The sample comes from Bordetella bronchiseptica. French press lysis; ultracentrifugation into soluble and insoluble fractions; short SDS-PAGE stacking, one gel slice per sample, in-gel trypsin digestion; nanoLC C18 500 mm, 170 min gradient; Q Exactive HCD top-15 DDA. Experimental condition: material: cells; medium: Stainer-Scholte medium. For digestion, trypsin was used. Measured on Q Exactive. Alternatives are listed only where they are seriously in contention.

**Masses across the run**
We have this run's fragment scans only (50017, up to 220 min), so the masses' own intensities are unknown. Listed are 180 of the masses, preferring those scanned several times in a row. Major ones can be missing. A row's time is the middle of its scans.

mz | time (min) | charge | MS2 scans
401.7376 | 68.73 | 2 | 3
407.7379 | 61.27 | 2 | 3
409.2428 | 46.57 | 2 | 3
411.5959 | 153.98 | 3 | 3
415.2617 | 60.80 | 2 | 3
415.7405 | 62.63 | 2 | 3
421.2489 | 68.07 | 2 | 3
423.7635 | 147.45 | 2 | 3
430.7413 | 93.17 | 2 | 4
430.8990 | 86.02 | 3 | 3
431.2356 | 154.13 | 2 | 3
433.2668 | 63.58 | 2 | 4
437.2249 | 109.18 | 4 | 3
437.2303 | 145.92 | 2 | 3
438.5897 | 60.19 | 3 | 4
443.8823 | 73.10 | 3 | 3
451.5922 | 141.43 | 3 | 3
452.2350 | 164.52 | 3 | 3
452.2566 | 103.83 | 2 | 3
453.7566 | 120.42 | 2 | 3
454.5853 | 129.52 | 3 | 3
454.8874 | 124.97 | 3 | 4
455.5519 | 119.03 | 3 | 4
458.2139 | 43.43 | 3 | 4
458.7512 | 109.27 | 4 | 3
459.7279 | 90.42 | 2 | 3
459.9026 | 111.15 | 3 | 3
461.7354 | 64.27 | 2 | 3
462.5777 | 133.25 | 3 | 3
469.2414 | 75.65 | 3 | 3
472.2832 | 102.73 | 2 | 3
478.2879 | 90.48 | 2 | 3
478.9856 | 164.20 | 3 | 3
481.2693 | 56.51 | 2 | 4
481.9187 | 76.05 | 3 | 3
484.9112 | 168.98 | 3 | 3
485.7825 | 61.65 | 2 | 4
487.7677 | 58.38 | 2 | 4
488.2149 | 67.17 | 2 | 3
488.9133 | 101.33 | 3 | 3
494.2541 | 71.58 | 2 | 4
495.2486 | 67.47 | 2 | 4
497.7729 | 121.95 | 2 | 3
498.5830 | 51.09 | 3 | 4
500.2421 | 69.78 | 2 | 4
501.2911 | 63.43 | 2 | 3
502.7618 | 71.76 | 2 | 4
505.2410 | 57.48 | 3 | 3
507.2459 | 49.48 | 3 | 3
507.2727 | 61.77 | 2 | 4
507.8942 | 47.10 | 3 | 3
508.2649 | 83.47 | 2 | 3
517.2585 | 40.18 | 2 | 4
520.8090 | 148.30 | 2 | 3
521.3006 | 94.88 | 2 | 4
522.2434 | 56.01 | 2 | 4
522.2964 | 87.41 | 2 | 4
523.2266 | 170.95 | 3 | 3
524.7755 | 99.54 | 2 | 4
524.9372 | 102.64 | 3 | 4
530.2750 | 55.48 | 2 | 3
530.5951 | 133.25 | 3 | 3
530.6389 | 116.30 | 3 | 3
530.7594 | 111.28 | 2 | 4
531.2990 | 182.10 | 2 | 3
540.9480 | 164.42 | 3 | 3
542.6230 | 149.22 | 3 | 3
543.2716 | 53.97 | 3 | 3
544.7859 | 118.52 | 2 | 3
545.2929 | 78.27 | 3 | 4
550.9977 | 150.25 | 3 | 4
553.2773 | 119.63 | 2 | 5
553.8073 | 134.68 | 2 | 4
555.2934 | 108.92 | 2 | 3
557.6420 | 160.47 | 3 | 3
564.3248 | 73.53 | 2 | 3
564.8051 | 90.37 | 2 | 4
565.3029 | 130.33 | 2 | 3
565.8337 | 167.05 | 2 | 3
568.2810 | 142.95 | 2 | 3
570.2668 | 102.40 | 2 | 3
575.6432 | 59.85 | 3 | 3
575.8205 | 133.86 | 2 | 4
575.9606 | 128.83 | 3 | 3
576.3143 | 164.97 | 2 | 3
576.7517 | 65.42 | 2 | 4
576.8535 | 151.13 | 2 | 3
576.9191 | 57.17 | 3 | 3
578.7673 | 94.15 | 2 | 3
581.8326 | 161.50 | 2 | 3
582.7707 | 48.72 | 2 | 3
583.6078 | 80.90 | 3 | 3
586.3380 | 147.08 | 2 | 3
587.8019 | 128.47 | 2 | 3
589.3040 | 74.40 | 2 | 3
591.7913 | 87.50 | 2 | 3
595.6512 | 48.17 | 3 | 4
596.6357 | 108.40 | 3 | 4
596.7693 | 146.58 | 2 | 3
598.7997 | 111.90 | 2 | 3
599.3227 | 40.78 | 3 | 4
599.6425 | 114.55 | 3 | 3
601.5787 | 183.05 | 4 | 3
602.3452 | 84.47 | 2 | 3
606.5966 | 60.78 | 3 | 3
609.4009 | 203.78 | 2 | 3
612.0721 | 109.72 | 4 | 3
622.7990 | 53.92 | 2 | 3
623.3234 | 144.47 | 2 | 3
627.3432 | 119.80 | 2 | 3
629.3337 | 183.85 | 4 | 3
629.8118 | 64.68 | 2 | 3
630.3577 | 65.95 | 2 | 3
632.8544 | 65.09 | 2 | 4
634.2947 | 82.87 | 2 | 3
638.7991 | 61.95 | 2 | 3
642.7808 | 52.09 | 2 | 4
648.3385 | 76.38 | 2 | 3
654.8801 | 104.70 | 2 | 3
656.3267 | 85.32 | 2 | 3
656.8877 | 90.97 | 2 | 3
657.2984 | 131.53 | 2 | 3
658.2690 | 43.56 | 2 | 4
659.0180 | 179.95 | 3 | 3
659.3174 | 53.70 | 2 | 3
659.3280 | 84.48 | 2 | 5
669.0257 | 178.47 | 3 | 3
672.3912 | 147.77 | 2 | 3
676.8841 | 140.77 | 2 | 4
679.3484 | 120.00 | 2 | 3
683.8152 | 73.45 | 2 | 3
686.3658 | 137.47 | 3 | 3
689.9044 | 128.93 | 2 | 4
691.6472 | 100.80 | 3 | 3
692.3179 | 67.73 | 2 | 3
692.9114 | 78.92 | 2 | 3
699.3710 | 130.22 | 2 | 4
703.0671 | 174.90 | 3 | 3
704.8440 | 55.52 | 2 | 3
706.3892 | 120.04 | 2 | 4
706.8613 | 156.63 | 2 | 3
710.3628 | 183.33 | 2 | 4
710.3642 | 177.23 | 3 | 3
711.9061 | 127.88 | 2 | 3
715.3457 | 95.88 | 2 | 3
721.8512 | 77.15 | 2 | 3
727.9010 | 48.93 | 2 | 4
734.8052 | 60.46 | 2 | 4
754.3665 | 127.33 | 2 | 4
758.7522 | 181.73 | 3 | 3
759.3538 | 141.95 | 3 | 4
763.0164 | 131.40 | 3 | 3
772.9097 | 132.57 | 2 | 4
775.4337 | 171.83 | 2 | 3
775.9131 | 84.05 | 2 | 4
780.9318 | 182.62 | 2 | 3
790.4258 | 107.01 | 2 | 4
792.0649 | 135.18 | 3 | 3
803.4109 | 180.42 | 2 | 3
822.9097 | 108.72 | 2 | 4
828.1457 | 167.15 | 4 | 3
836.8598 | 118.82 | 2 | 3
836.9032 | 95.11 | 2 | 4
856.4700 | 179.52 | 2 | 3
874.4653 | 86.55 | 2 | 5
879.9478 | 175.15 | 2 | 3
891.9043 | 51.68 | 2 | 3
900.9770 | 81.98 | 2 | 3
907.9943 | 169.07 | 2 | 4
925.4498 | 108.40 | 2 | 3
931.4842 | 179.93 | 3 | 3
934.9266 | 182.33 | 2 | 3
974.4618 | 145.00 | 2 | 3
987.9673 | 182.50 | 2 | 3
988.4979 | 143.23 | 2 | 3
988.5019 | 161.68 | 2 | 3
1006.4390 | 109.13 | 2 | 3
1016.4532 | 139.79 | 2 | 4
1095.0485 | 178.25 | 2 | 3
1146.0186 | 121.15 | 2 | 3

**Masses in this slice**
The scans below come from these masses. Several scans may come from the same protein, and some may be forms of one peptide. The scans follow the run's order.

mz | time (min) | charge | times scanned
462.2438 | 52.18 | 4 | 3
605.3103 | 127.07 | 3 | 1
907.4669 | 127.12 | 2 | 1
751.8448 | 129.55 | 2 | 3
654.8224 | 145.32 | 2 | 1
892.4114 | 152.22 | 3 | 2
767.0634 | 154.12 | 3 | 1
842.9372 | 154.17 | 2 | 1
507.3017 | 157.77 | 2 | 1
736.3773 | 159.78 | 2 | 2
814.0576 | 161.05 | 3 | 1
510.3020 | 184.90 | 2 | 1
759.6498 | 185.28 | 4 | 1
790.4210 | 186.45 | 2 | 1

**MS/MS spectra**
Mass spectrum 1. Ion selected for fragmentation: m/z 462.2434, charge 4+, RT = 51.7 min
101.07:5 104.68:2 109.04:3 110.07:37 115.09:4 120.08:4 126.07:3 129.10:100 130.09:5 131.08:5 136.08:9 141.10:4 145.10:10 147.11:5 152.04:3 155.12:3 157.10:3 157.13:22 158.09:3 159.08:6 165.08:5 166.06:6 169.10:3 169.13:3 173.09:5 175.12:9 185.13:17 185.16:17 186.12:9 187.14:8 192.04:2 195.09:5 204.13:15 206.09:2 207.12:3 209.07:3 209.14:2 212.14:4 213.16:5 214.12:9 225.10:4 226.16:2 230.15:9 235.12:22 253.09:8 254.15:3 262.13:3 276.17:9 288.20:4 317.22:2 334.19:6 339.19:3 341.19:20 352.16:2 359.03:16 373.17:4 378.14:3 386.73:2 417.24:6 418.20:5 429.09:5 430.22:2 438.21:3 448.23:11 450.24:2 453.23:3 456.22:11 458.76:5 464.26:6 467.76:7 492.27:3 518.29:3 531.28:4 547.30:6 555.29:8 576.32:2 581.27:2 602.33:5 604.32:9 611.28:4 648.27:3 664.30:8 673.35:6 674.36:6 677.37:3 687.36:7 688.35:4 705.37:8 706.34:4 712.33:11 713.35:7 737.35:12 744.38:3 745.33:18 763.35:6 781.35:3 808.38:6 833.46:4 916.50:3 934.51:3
Best hit: no confident match

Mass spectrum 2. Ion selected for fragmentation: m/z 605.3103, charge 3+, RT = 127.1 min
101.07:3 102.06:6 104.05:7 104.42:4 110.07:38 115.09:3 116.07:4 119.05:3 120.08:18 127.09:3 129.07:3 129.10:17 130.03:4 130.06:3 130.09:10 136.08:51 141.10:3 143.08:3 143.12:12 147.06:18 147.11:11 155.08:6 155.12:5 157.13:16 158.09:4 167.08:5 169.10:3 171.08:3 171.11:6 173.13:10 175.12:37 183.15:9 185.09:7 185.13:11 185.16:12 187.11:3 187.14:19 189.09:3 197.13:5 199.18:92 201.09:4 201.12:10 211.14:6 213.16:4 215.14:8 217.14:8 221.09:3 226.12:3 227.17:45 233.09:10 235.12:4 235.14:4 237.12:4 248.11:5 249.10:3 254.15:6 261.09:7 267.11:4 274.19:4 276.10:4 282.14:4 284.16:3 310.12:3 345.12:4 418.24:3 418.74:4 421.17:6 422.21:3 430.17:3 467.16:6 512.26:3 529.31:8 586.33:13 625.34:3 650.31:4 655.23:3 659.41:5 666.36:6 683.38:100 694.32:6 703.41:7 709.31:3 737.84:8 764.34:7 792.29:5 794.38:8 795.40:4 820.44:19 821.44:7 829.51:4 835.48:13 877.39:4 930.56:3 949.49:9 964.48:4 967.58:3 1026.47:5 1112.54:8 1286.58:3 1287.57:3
Best hit: LLLSTC(pam)YEHPGPASVR
Chance of being right: 0.90
Next best: nothing close
From: 1-deoxy-D-xylulose-5-phosphate synthase (dxs, Q7WL37)
Peak labels: 683.38 (y7+), 199.18 (a2+), 136.08 (imm. Y), 227.17 (b2+), 110.07 (imm. H), 175.12 (y1+), 820.44 (y8+), 586.33 (y6+), 201.12 (LS internal), 173.13 (LS-CO internal), 949.49 (y9+), 737.84 (y13++), 794.38 (y14++), 1112.54 (y10+), 529.31 (y5+), 102.06 (imm. E), 694.32 (y12++), 155.08 (PG internal), 467.16 (C(pam)YE internal), 666.36 (y7-NH3+), 248.11 (TC(pam)-CO internal), 267.11 (EH internal), 276.10 (TC(pam) internal), 235.12 (HP internal), 274.19 (y2+), 158.09 (y1-NH3+), 141.10 (PA-CO internal), 226.12 (GPA internal), 249.10 (EH-H2O internal), 187.11 (SV internal), 171.08 (ST-H2O internal), 189.09 (ST internal), 127.09 (PG-CO internal), 169.10 (PA internal), 430.17 (YEH internal), 1286.58 (y11+)

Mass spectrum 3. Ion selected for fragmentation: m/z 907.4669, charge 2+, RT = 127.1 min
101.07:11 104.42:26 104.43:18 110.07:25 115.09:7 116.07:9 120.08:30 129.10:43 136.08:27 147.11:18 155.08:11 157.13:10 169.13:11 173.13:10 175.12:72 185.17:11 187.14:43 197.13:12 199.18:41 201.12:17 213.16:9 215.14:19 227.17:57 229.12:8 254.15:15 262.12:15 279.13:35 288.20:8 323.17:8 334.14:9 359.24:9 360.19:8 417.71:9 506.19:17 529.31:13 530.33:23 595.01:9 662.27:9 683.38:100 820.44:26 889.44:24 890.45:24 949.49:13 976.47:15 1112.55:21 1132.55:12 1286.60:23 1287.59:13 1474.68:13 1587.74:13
Same neutral mass as scan 2, in a different charge state and at about the same time. Recurring here: scan 2's b2+, y1+, y5+, y7+, y8+, y9+, y10+ and y11+.
Best hit: LLLSTC(pam)YEHPGPASVR
Chance of being right: 0.90
Next best: nothing close
From: 1-deoxy-D-xylulose-5-phosphate synthase (dxs, Q7WL37)
Peak labels: 683.38 (y7+), 175.12 (y1+), 227.17 (b2+), 199.18 (a2+), 136.08 (imm. Y), 820.44 (y8+), 110.07 (imm. H), 1286.60 (y11+), 1112.55 (y10+), 201.12 (LS internal), 1474.68 (y13+), 949.49 (y9+), 529.31 (y5+), 155.08 (PG internal), 173.13 (LS-CO internal), 323.17 (PGPA internal)

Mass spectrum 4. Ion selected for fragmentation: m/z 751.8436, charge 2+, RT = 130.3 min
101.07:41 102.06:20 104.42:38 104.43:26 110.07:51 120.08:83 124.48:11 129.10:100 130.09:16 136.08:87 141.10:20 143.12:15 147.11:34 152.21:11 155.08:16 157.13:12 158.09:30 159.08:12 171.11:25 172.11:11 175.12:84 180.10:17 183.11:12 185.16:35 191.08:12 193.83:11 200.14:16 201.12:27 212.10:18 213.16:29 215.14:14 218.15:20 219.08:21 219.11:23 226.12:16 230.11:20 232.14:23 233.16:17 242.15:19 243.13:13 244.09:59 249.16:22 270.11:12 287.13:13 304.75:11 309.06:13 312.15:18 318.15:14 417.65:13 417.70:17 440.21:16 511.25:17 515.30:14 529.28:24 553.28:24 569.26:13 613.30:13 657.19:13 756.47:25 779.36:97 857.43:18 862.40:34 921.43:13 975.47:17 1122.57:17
Best hit: none found

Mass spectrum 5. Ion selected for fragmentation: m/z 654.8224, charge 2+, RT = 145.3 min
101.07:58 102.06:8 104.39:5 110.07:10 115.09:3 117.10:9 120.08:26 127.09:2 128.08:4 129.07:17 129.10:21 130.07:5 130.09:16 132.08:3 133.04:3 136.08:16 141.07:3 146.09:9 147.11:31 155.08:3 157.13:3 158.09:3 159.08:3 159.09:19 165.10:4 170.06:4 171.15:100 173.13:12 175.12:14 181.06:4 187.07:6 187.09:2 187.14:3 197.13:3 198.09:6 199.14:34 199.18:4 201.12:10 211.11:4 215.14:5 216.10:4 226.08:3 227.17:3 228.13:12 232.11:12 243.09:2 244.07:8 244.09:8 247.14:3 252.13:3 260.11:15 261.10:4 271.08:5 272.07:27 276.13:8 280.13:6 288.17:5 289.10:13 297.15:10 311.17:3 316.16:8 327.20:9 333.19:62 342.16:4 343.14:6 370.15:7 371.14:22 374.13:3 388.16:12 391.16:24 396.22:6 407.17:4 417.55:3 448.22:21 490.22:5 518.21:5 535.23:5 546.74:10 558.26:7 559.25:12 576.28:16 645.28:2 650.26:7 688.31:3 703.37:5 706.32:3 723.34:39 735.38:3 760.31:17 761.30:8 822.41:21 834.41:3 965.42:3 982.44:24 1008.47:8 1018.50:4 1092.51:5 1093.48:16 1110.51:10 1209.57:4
Best hit: VVQC(cam)VFQDWK
Chance of being right: 0.99
Next best: nothing close
From: UPF0246 protein BB3890 (BB3890, Q7WCP1)
Peak labels: 171.15 (a2+), 333.19 (y2+), 101.07 (imm. Q), 723.34 (y5+), 199.14 (b2+), 147.11 (y1+), 120.08 (imm. F), 391.16 (FQD internal), 982.44 (y7+), 448.22 (y3+), 822.41 (y6+), 129.10 (y1-H2O+), 159.09 (imm. W), 130.09 (y1-NH3+), 1093.48 (y8-NH3+), 576.28 (y4+), 260.11 (C(cam)V internal), 289.10 (QC(cam) internal), 228.13 (VQ internal), 388.16 (VQC(cam) internal), 559.25 (y4-NH3+), 232.11 (C(cam)V-CO internal), 546.74 (y8-H2O++), 1110.51 (y8+), 327.20 (b3+), 316.16 (y2-NH3+), 244.09 (QD internal), 276.13 (FQ internal), 558.26 (y4-H2O+), 535.23 (QC(cam)VF internal), 407.17 (C(cam)VF internal), 1209.57 (y9+), 216.10 (QD-CO internal), 261.10 (QC(cam)-CO internal), 133.04 (imm. C(cam)), 247.14 (VF internal), 965.42 (y7-NH3+)

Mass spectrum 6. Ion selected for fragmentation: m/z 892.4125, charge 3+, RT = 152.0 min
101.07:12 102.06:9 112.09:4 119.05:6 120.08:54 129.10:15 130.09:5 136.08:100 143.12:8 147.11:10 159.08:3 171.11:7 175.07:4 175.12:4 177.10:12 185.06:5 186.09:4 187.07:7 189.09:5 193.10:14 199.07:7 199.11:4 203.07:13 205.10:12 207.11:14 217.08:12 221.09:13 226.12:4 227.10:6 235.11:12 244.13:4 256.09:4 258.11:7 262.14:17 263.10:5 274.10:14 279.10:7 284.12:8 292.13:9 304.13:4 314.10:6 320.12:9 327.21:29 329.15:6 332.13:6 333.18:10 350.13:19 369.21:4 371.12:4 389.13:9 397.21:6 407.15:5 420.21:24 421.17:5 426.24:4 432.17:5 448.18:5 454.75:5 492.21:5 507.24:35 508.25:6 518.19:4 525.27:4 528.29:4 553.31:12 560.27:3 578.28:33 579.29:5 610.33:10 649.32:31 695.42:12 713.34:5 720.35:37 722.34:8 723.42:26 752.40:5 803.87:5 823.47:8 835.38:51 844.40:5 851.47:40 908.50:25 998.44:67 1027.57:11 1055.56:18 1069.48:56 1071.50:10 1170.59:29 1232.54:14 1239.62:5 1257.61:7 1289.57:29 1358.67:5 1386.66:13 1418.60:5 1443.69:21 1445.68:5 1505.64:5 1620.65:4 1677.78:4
Best hit: VARPEGLQGFDSEGYAYDAAASSADK
Chance of being right: 0.99
Next best: nothing close
From: UPF0246 protein BB3890 (BB3890, Q7WCP1)
Peak labels: 136.08 (imm. Y), 998.44 (y10+), 1069.48 (y11+), 120.08 (imm. F), 835.38 (y9+), 851.47 (b8+), 720.35 (y8+), 507.24 (y5+), 578.28 (y6+), 649.32 (y7+), 1289.57 (y13+), 1170.59 (b11+), 327.21 (b3+), 723.42 (b7+), 908.50 (b9+), 420.21 (y4+), 1443.69 (b14+), 350.13 (FDS internal), 1055.56 (b10+), 262.14 (y2+), 129.10 (y1-H2O+), 193.10 (GY-CO internal), 274.10 (SEG internal), 1232.54 (y12+), 207.11 (YA-CO internal), 1386.66 (b13+), 203.07 (DS internal), 221.09 (GY internal), 177.10 (GF-CO internal), 235.11 (YA internal), 205.10 (GF internal), 695.42 (a7+), 101.07 (imm. Q), 217.08 (SE internal), 553.31 (b5+), 1027.57 (a10+), 147.11 (y1+), 610.33 (b6+), 333.18 (y3+), 102.06 (imm. E), 292.13 (GYA internal), 320.12 (GFD internal), 389.13 (DSEG internal), 284.12 (PEG internal), 823.47 (a8+), 722.34 (b14++), 143.12 (a2+), 279.10 (YD internal), 187.07 (EG internal), 1257.61 (b12+), 258.11 (DAA internal), 171.11 (b2+), 199.07 (SE-H2O internal), 329.15 (DAAA internal), 227.10 (PE internal), 332.13 (FDS-H2O internal), 397.21 (PEGL internal), 454.75 (b9++), 448.18 (QGFD internal), 263.10 (FD internal), 1505.64 (y15+), 407.15 (GFDS internal), 1418.60 (y14+), 803.87 (b15++), 130.09 (y1-NH3+), 1239.62 (b12-H2O+), 185.06 (DS-H2O internal), 713.34 (b14-H2O++), 421.17 (EGYA internal), 1358.67 (a13+), 189.09 (SE-CO internal), 175.07 (SS internal), 426.24 (b8++), 112.09 (imm. R-NH3), 525.27 (PEGLQ internal), 1677.78 (b16+), 199.11 (PE-CO internal), 528.29 (b10++), 256.09 (SEG-H2O internal), 186.09 (QG internal), 244.13 (y2-H2O+), 560.27 (y6-H2O+), 159.08 (AS internal)

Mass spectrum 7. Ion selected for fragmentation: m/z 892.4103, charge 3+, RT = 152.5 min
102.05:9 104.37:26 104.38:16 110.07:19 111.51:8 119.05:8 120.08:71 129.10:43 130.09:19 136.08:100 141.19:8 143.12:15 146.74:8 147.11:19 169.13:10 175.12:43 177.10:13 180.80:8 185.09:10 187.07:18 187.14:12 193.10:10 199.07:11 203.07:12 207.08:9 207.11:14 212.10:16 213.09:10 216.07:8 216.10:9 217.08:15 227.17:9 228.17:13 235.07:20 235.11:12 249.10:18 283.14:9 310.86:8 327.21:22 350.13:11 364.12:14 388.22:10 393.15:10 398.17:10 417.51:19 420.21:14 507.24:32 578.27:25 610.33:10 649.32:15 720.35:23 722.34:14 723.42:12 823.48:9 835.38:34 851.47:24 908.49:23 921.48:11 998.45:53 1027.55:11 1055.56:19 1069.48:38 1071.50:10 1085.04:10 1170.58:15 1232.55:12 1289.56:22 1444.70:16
Same precursor as scan 6. The peaks in common include scan 6's y6+, y7+, y8+, y9+, y10+, y11+, y12+ and y13+.
Best hit: VARPEGLQGFDSEGYAYDAAASSADK
Chance of being right: 0.99
Next best: nothing close
From: UPF0246 protein BB3890 (BB3890, Q7WCP1)
Peak labels: 136.08 (imm. Y), 120.08 (imm. F), 998.45 (y10+), 129.10 (y1-H2O+), 1069.48 (y11+), 835.38 (y9+), 507.24 (y5+), 578.27 (y6+), 851.47 (b8+), 720.35 (y8+), 908.49 (b9+), 327.21 (b3+), 1289.56 (y13+), 130.09 (y1-NH3+), 147.11 (y1+), 1055.56 (b10+), 187.07 (EG internal), 649.32 (y7+), 143.12 (a2+), 217.08 (SE internal), 1170.58 (b11+), 420.21 (y4+), 207.11 (YA-CO internal), 722.34 (b14++), 235.11 (YA internal), 723.42 (b7+), 203.07 (DS internal), 1232.55 (y12+), 350.13 (FDS internal), 199.07 (SE-H2O internal), 610.33 (b6+), 398.17 (YAY internal), 823.48 (a8+), 102.05 (imm. E)

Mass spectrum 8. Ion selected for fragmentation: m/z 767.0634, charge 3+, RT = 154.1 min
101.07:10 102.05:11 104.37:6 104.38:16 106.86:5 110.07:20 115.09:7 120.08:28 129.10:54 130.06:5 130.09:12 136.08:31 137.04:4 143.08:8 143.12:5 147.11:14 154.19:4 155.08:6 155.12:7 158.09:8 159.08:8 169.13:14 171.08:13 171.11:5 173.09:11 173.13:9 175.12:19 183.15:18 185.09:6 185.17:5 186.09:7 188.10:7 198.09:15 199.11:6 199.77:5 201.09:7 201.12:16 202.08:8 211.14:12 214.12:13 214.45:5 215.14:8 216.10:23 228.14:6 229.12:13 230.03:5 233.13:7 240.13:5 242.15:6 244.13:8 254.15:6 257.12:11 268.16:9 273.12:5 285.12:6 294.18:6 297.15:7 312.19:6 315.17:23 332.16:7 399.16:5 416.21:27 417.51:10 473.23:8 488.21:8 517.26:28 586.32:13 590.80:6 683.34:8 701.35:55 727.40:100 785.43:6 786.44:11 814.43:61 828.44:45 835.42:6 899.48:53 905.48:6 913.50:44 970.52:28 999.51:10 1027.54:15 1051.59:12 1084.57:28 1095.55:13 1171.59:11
Best hit: no reliable match

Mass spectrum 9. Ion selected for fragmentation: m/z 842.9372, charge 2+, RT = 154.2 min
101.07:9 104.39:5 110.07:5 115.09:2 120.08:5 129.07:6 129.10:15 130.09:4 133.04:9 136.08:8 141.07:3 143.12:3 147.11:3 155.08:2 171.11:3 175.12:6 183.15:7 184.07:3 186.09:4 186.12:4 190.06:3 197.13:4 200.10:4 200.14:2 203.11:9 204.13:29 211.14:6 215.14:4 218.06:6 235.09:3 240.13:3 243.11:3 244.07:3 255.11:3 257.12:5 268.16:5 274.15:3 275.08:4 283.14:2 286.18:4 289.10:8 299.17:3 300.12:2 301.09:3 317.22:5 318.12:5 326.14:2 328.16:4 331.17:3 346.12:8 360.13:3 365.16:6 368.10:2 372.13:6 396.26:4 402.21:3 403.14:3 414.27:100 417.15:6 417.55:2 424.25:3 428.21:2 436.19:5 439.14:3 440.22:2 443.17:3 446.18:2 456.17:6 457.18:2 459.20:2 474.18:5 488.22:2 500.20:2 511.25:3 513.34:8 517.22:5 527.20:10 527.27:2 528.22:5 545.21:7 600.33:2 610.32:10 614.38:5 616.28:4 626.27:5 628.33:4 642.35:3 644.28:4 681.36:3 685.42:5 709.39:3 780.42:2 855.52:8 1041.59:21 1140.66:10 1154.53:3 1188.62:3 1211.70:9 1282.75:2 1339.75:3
Best hit: GAGC(cam)GAAVGEGLATVPLGK
Chance of being right: 0.99
Next best: nothing close
From: 1-deoxy-D-xylulose-5-phosphate synthase (dxs, Q7WL37)
Peak labels: 414.27 (y4+), 204.13 (y2+), 1041.59 (y11+), 129.10 (y1-H2O+), 1140.66 (y12+), 527.20 (b7-H2O+), 133.04 (imm. C(cam)), 101.07 (a2+), 1211.70 (y13+), 855.52 (y9+), 289.10 (AGC(cam) internal), 513.34 (y5+), 346.12 (b4+), 183.15 (PL-CO internal), 545.21 (b7+), 211.14 (PL internal), 129.07 (b2+), 218.06 (GC(cam) internal), 456.17 (b6-H2O+), 614.38 (y6+), 626.27 (b8-H2O+), 474.18 (b6+), 685.42 (y7+), 317.22 (y3+), 268.16 (PLG internal), 517.22 (a7+), 318.12 (a4+), 130.09 (y1-NH3+), 200.10 (GAA internal), 396.26 (y4-H2O+), 197.13 (VP internal), 186.09 (b3+), 286.18 (LAT internal), 616.28 (a8+), 186.12 (y2-H2O+), 275.08 (GC(cam)G internal), 644.28 (b8+), 1339.75 (y15+), 299.17 (GAAV internal), 143.12 (AV-CO internal), 190.06 (GC(cam)-CO internal), 147.11 (y1+), 171.11 (AV internal), 1154.53 (b14-H2O+), 360.13 (C(cam)GAA internal), 403.14 (b5+), 446.18 (a6+), 1282.75 (y14+)

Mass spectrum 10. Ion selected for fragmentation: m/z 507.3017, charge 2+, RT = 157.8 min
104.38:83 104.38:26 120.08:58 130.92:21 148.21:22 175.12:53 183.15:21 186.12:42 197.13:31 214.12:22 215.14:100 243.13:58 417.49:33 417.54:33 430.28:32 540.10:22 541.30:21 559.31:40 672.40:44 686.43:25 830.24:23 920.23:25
Best hit: ELVLELAAR
Chance of being right: 0.99
Next best: nothing close
From: 1-deoxy-D-xylulose-5-phosphate synthase (dxs, Q7WL37)
Peak labels: 215.14 (a2+), 243.13 (b2+), 175.12 (y1+), 672.40 (y6+), 559.31 (y5+), 430.28 (y4+), 541.30 (y5-H2O+)

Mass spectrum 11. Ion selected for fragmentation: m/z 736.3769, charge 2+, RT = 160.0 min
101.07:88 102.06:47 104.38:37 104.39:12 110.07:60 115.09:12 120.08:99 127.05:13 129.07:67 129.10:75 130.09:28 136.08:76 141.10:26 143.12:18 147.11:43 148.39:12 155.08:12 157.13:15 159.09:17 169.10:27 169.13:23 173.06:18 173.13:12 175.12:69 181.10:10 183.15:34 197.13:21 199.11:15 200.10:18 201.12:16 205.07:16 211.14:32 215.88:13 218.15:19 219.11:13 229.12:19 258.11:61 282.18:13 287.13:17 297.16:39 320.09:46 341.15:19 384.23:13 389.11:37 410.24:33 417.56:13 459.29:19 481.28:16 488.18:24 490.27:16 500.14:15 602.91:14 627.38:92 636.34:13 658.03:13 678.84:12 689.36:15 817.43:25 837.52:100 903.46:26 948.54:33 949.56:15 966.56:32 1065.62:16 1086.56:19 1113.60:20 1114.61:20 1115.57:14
Best hit: none found

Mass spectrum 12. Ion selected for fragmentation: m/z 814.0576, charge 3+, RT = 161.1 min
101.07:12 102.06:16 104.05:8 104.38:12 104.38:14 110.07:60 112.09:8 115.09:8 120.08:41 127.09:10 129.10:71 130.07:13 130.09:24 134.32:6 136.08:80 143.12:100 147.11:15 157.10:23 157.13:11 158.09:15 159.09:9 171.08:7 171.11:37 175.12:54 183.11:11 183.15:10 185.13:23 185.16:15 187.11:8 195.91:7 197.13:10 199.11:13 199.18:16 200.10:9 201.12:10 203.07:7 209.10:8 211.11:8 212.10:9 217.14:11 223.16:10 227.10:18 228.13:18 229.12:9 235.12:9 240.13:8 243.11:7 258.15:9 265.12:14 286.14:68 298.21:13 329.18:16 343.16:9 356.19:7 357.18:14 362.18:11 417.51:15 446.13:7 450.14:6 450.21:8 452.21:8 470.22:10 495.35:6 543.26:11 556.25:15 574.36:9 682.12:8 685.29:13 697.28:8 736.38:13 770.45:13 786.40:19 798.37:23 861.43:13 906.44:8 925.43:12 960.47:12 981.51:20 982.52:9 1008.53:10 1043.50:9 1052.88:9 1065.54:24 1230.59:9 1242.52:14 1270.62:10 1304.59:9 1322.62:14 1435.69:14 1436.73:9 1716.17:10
Best hit: no peptide assigned

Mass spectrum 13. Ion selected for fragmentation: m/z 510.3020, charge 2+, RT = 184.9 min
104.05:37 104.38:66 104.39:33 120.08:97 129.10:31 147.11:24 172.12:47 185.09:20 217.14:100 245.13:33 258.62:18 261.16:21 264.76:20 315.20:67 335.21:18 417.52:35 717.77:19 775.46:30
Best hit: MLFLLSPAK
Chance of being right: 0.90
Next best: nothing close
From: UPF0246 protein BB3890 (BB3890, Q7WCP1)
Peak labels: 217.14 (a2+), 120.08 (imm. F), 315.20 (y3+), 104.05 (imm. M), 245.13 (b2+), 129.10 (y1-H2O+), 775.46 (y7+), 147.11 (y1+), 261.16 (LF internal), 185.09 (SP internal)

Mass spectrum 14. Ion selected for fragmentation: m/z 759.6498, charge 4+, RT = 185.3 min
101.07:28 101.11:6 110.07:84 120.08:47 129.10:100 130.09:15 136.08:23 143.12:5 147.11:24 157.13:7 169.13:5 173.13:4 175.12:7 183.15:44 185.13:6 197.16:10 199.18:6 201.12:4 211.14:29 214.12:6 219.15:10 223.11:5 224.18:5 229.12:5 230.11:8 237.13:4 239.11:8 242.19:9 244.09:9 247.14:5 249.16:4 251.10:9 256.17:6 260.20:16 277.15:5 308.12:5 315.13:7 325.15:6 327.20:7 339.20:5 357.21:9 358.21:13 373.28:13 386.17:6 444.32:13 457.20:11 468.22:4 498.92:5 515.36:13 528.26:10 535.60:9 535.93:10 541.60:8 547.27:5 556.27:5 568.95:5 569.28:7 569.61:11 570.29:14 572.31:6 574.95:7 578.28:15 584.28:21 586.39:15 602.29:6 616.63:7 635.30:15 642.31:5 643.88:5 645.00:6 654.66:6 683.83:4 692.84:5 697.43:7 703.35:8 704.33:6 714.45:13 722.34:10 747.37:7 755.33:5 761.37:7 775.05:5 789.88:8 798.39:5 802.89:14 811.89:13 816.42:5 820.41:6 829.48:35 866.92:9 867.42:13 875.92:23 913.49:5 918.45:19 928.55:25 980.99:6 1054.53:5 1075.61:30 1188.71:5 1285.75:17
Best hit: KLDYDSPVHVETHTQPLFVDQAAALIK
Chance of being right: 0.99
Next best: nothing close
From: UPF0246 protein BB3890 (BB3890, Q7WCP1)
Peak labels: 129.10 (y1-H2O+), 110.07 (imm. H), 120.08 (imm. F), 183.15 (PL-CO internal), 829.48 (y8+), 1075.61 (y10+), 211.14 (PL internal), 101.07 (imm. Q), 928.55 (y9+), 147.11 (y1+), 136.08 (imm. Y), 875.92 (b15++), 584.28 (b15+++), 918.45 (b8+), 1285.75 (y12+), 260.20 (y2+), 635.30 (b5+), 130.09 (y1-NH3+), 586.39 (y6+), 802.89 (b14-H2O++), 358.21 (PLF internal), 867.42 (b15-NH3++), 714.45 (y7+), 811.89 (b14++), 444.32 (y4+), 515.36 (y5+), 373.28 (y3+), 722.34 (b6+), 528.26 (b9++), 219.15 (FV-CO internal), 357.21 (b3+), 244.09 (DQ internal), 242.19 (b2+), 866.92 (b15-H2O++), 541.60 (b14+++), 239.11 (TH internal), 230.11 (TQ internal), 703.35 (b18+++), 327.20 (AAAL internal), 315.13 (DQA internal), 569.28 (b10-NH3++), 697.43 (y7-NH3+), 761.37 (b13++), 616.63 (b16+++), 157.13 (AL-CO internal), 386.17 (DQAA internal), 101.11 (a1+), 214.12 (AAA internal), 980.99 (b17++), 256.17 (AAL internal), 572.31 (PLFVD internal), 185.13 (AL internal), 224.18 (b2-H2O+), 1054.53 (b18++), 642.31 (b11++), 339.20 (b3-H2O+), 247.14 (FV internal), 229.12 (LD internal), 1188.71 (y11+), 692.84 (b12++), 237.13 (VH internal), 468.22 (THTQ internal), 683.83 (b12-H2O++), 201.12 (LD-CO internal)

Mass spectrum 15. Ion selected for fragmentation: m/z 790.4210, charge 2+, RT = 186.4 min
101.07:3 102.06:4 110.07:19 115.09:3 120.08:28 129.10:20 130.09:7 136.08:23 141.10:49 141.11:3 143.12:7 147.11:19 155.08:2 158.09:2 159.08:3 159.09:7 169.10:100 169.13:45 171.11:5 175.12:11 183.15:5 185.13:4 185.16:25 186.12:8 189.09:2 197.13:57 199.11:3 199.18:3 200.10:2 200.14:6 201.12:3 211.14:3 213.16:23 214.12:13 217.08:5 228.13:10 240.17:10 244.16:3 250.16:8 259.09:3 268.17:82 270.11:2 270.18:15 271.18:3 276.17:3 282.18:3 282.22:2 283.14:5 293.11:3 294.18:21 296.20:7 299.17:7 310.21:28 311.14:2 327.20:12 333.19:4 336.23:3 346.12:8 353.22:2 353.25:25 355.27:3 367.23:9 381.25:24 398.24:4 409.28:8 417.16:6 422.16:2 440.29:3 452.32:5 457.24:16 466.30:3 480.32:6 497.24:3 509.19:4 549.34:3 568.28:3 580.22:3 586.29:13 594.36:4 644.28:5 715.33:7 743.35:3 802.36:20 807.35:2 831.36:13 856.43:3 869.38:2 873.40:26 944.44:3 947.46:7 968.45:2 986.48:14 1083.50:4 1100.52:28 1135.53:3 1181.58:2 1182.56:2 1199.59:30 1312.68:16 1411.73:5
Best hit: APVIVNLASEEYFK
Chance of being right: 0.99
Next best: nothing close
From: UPF0246 protein BB3890 (BB3890, Q7WCP1)
Peak labels: 169.10 (b2+), 268.17 (b3+), 197.13 (PV internal), 141.10 (a2+), 169.13 (PV-CO internal), 1199.59 (y10+), 1100.52 (y9+), 310.21 (PVI internal), 120.08 (imm. F), 873.40 (y7+), 185.16 (VI-CO internal), 353.25 (a4+), 381.25 (b4+), 213.16 (VI internal), 136.08 (imm. Y), 294.18 (y2+), 129.10 (y1-H2O+), 802.36 (y6+), 147.11 (y1+), 457.24 (y3+), 1312.68 (y11+), 986.48 (y8+), 586.29 (y4+), 214.12 (VN internal), 327.20 (IVN internal), 228.13 (NL internal), 240.17 (a3+), 250.16 (b3-H2O+), 346.12 (SEE internal), 186.12 (VN-CO internal), 409.28 (PVIV internal), 715.33 (y5+), 130.09 (y1-NH3+), 299.17 (NLA internal), 480.32 (b5+), 200.14 (NL-CO internal), 417.16 (ASEE internal), 217.08 (SE internal), 452.32 (a5+), 283.14 (YF-CO internal), 509.19 (SEEY internal), 185.13 (LA internal), 102.06 (imm. E), 398.24 (VNLA internal), 1083.50 (y9-NH3+), 594.36 (b6+), 568.28 (y4-H2O+), 259.09 (EE internal), 293.11 (EY internal), 440.29 (IVNL internal), 159.08 (AS internal), 276.17 (y2-H2O+), 1181.58 (y10-H2O+), 311.14 (YF internal), 1182.56 (y10-NH3+), 189.09 (SE-CO internal), 422.16 (EEY internal)

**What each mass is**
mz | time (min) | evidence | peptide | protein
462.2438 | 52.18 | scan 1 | unassigned | -
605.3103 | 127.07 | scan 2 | LLLSTC(pam)YEHPGPASVR | dxs
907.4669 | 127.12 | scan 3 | LLLSTC(pam)YEHPGPASVR | dxs
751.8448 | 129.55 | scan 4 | unassigned | -
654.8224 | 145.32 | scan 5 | VVQC(cam)VFQDWK | BB3890
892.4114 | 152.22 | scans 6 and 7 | VARPEGLQGFDSEGYAYDAAASSADK | BB3890
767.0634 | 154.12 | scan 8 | unassigned | -
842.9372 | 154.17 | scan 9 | GAGC(cam)GAAVGEGLATVPLGK | dxs
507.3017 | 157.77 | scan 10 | ELVLELAAR | dxs
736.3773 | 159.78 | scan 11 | unassigned | -
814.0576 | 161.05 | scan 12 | unassigned | -
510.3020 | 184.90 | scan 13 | MLFLLSPAK | BB3890
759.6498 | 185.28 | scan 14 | KLDYDSPVHVETHTQPLFVDQAAALIK | BB3890
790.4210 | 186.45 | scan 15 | APVIVNLASEEYFK | BB3890

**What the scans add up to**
- Scans 2, 3, 9 and 10: 3 peptides of 1-deoxy-D-xylulose-5-phosphate synthase (dxs, Q7WL37). These scans cover residues 455-470, 474-492 and 537-545 of its 620 residues.
- Scans 5, 6, 7, 13, 14 and 15: 5 peptides of UPF0246 protein BB3890 (BB3890, Q7WCP1). These scans cover residues 1-36, 164-177, 188-197 and 224-249 of its 257 residues.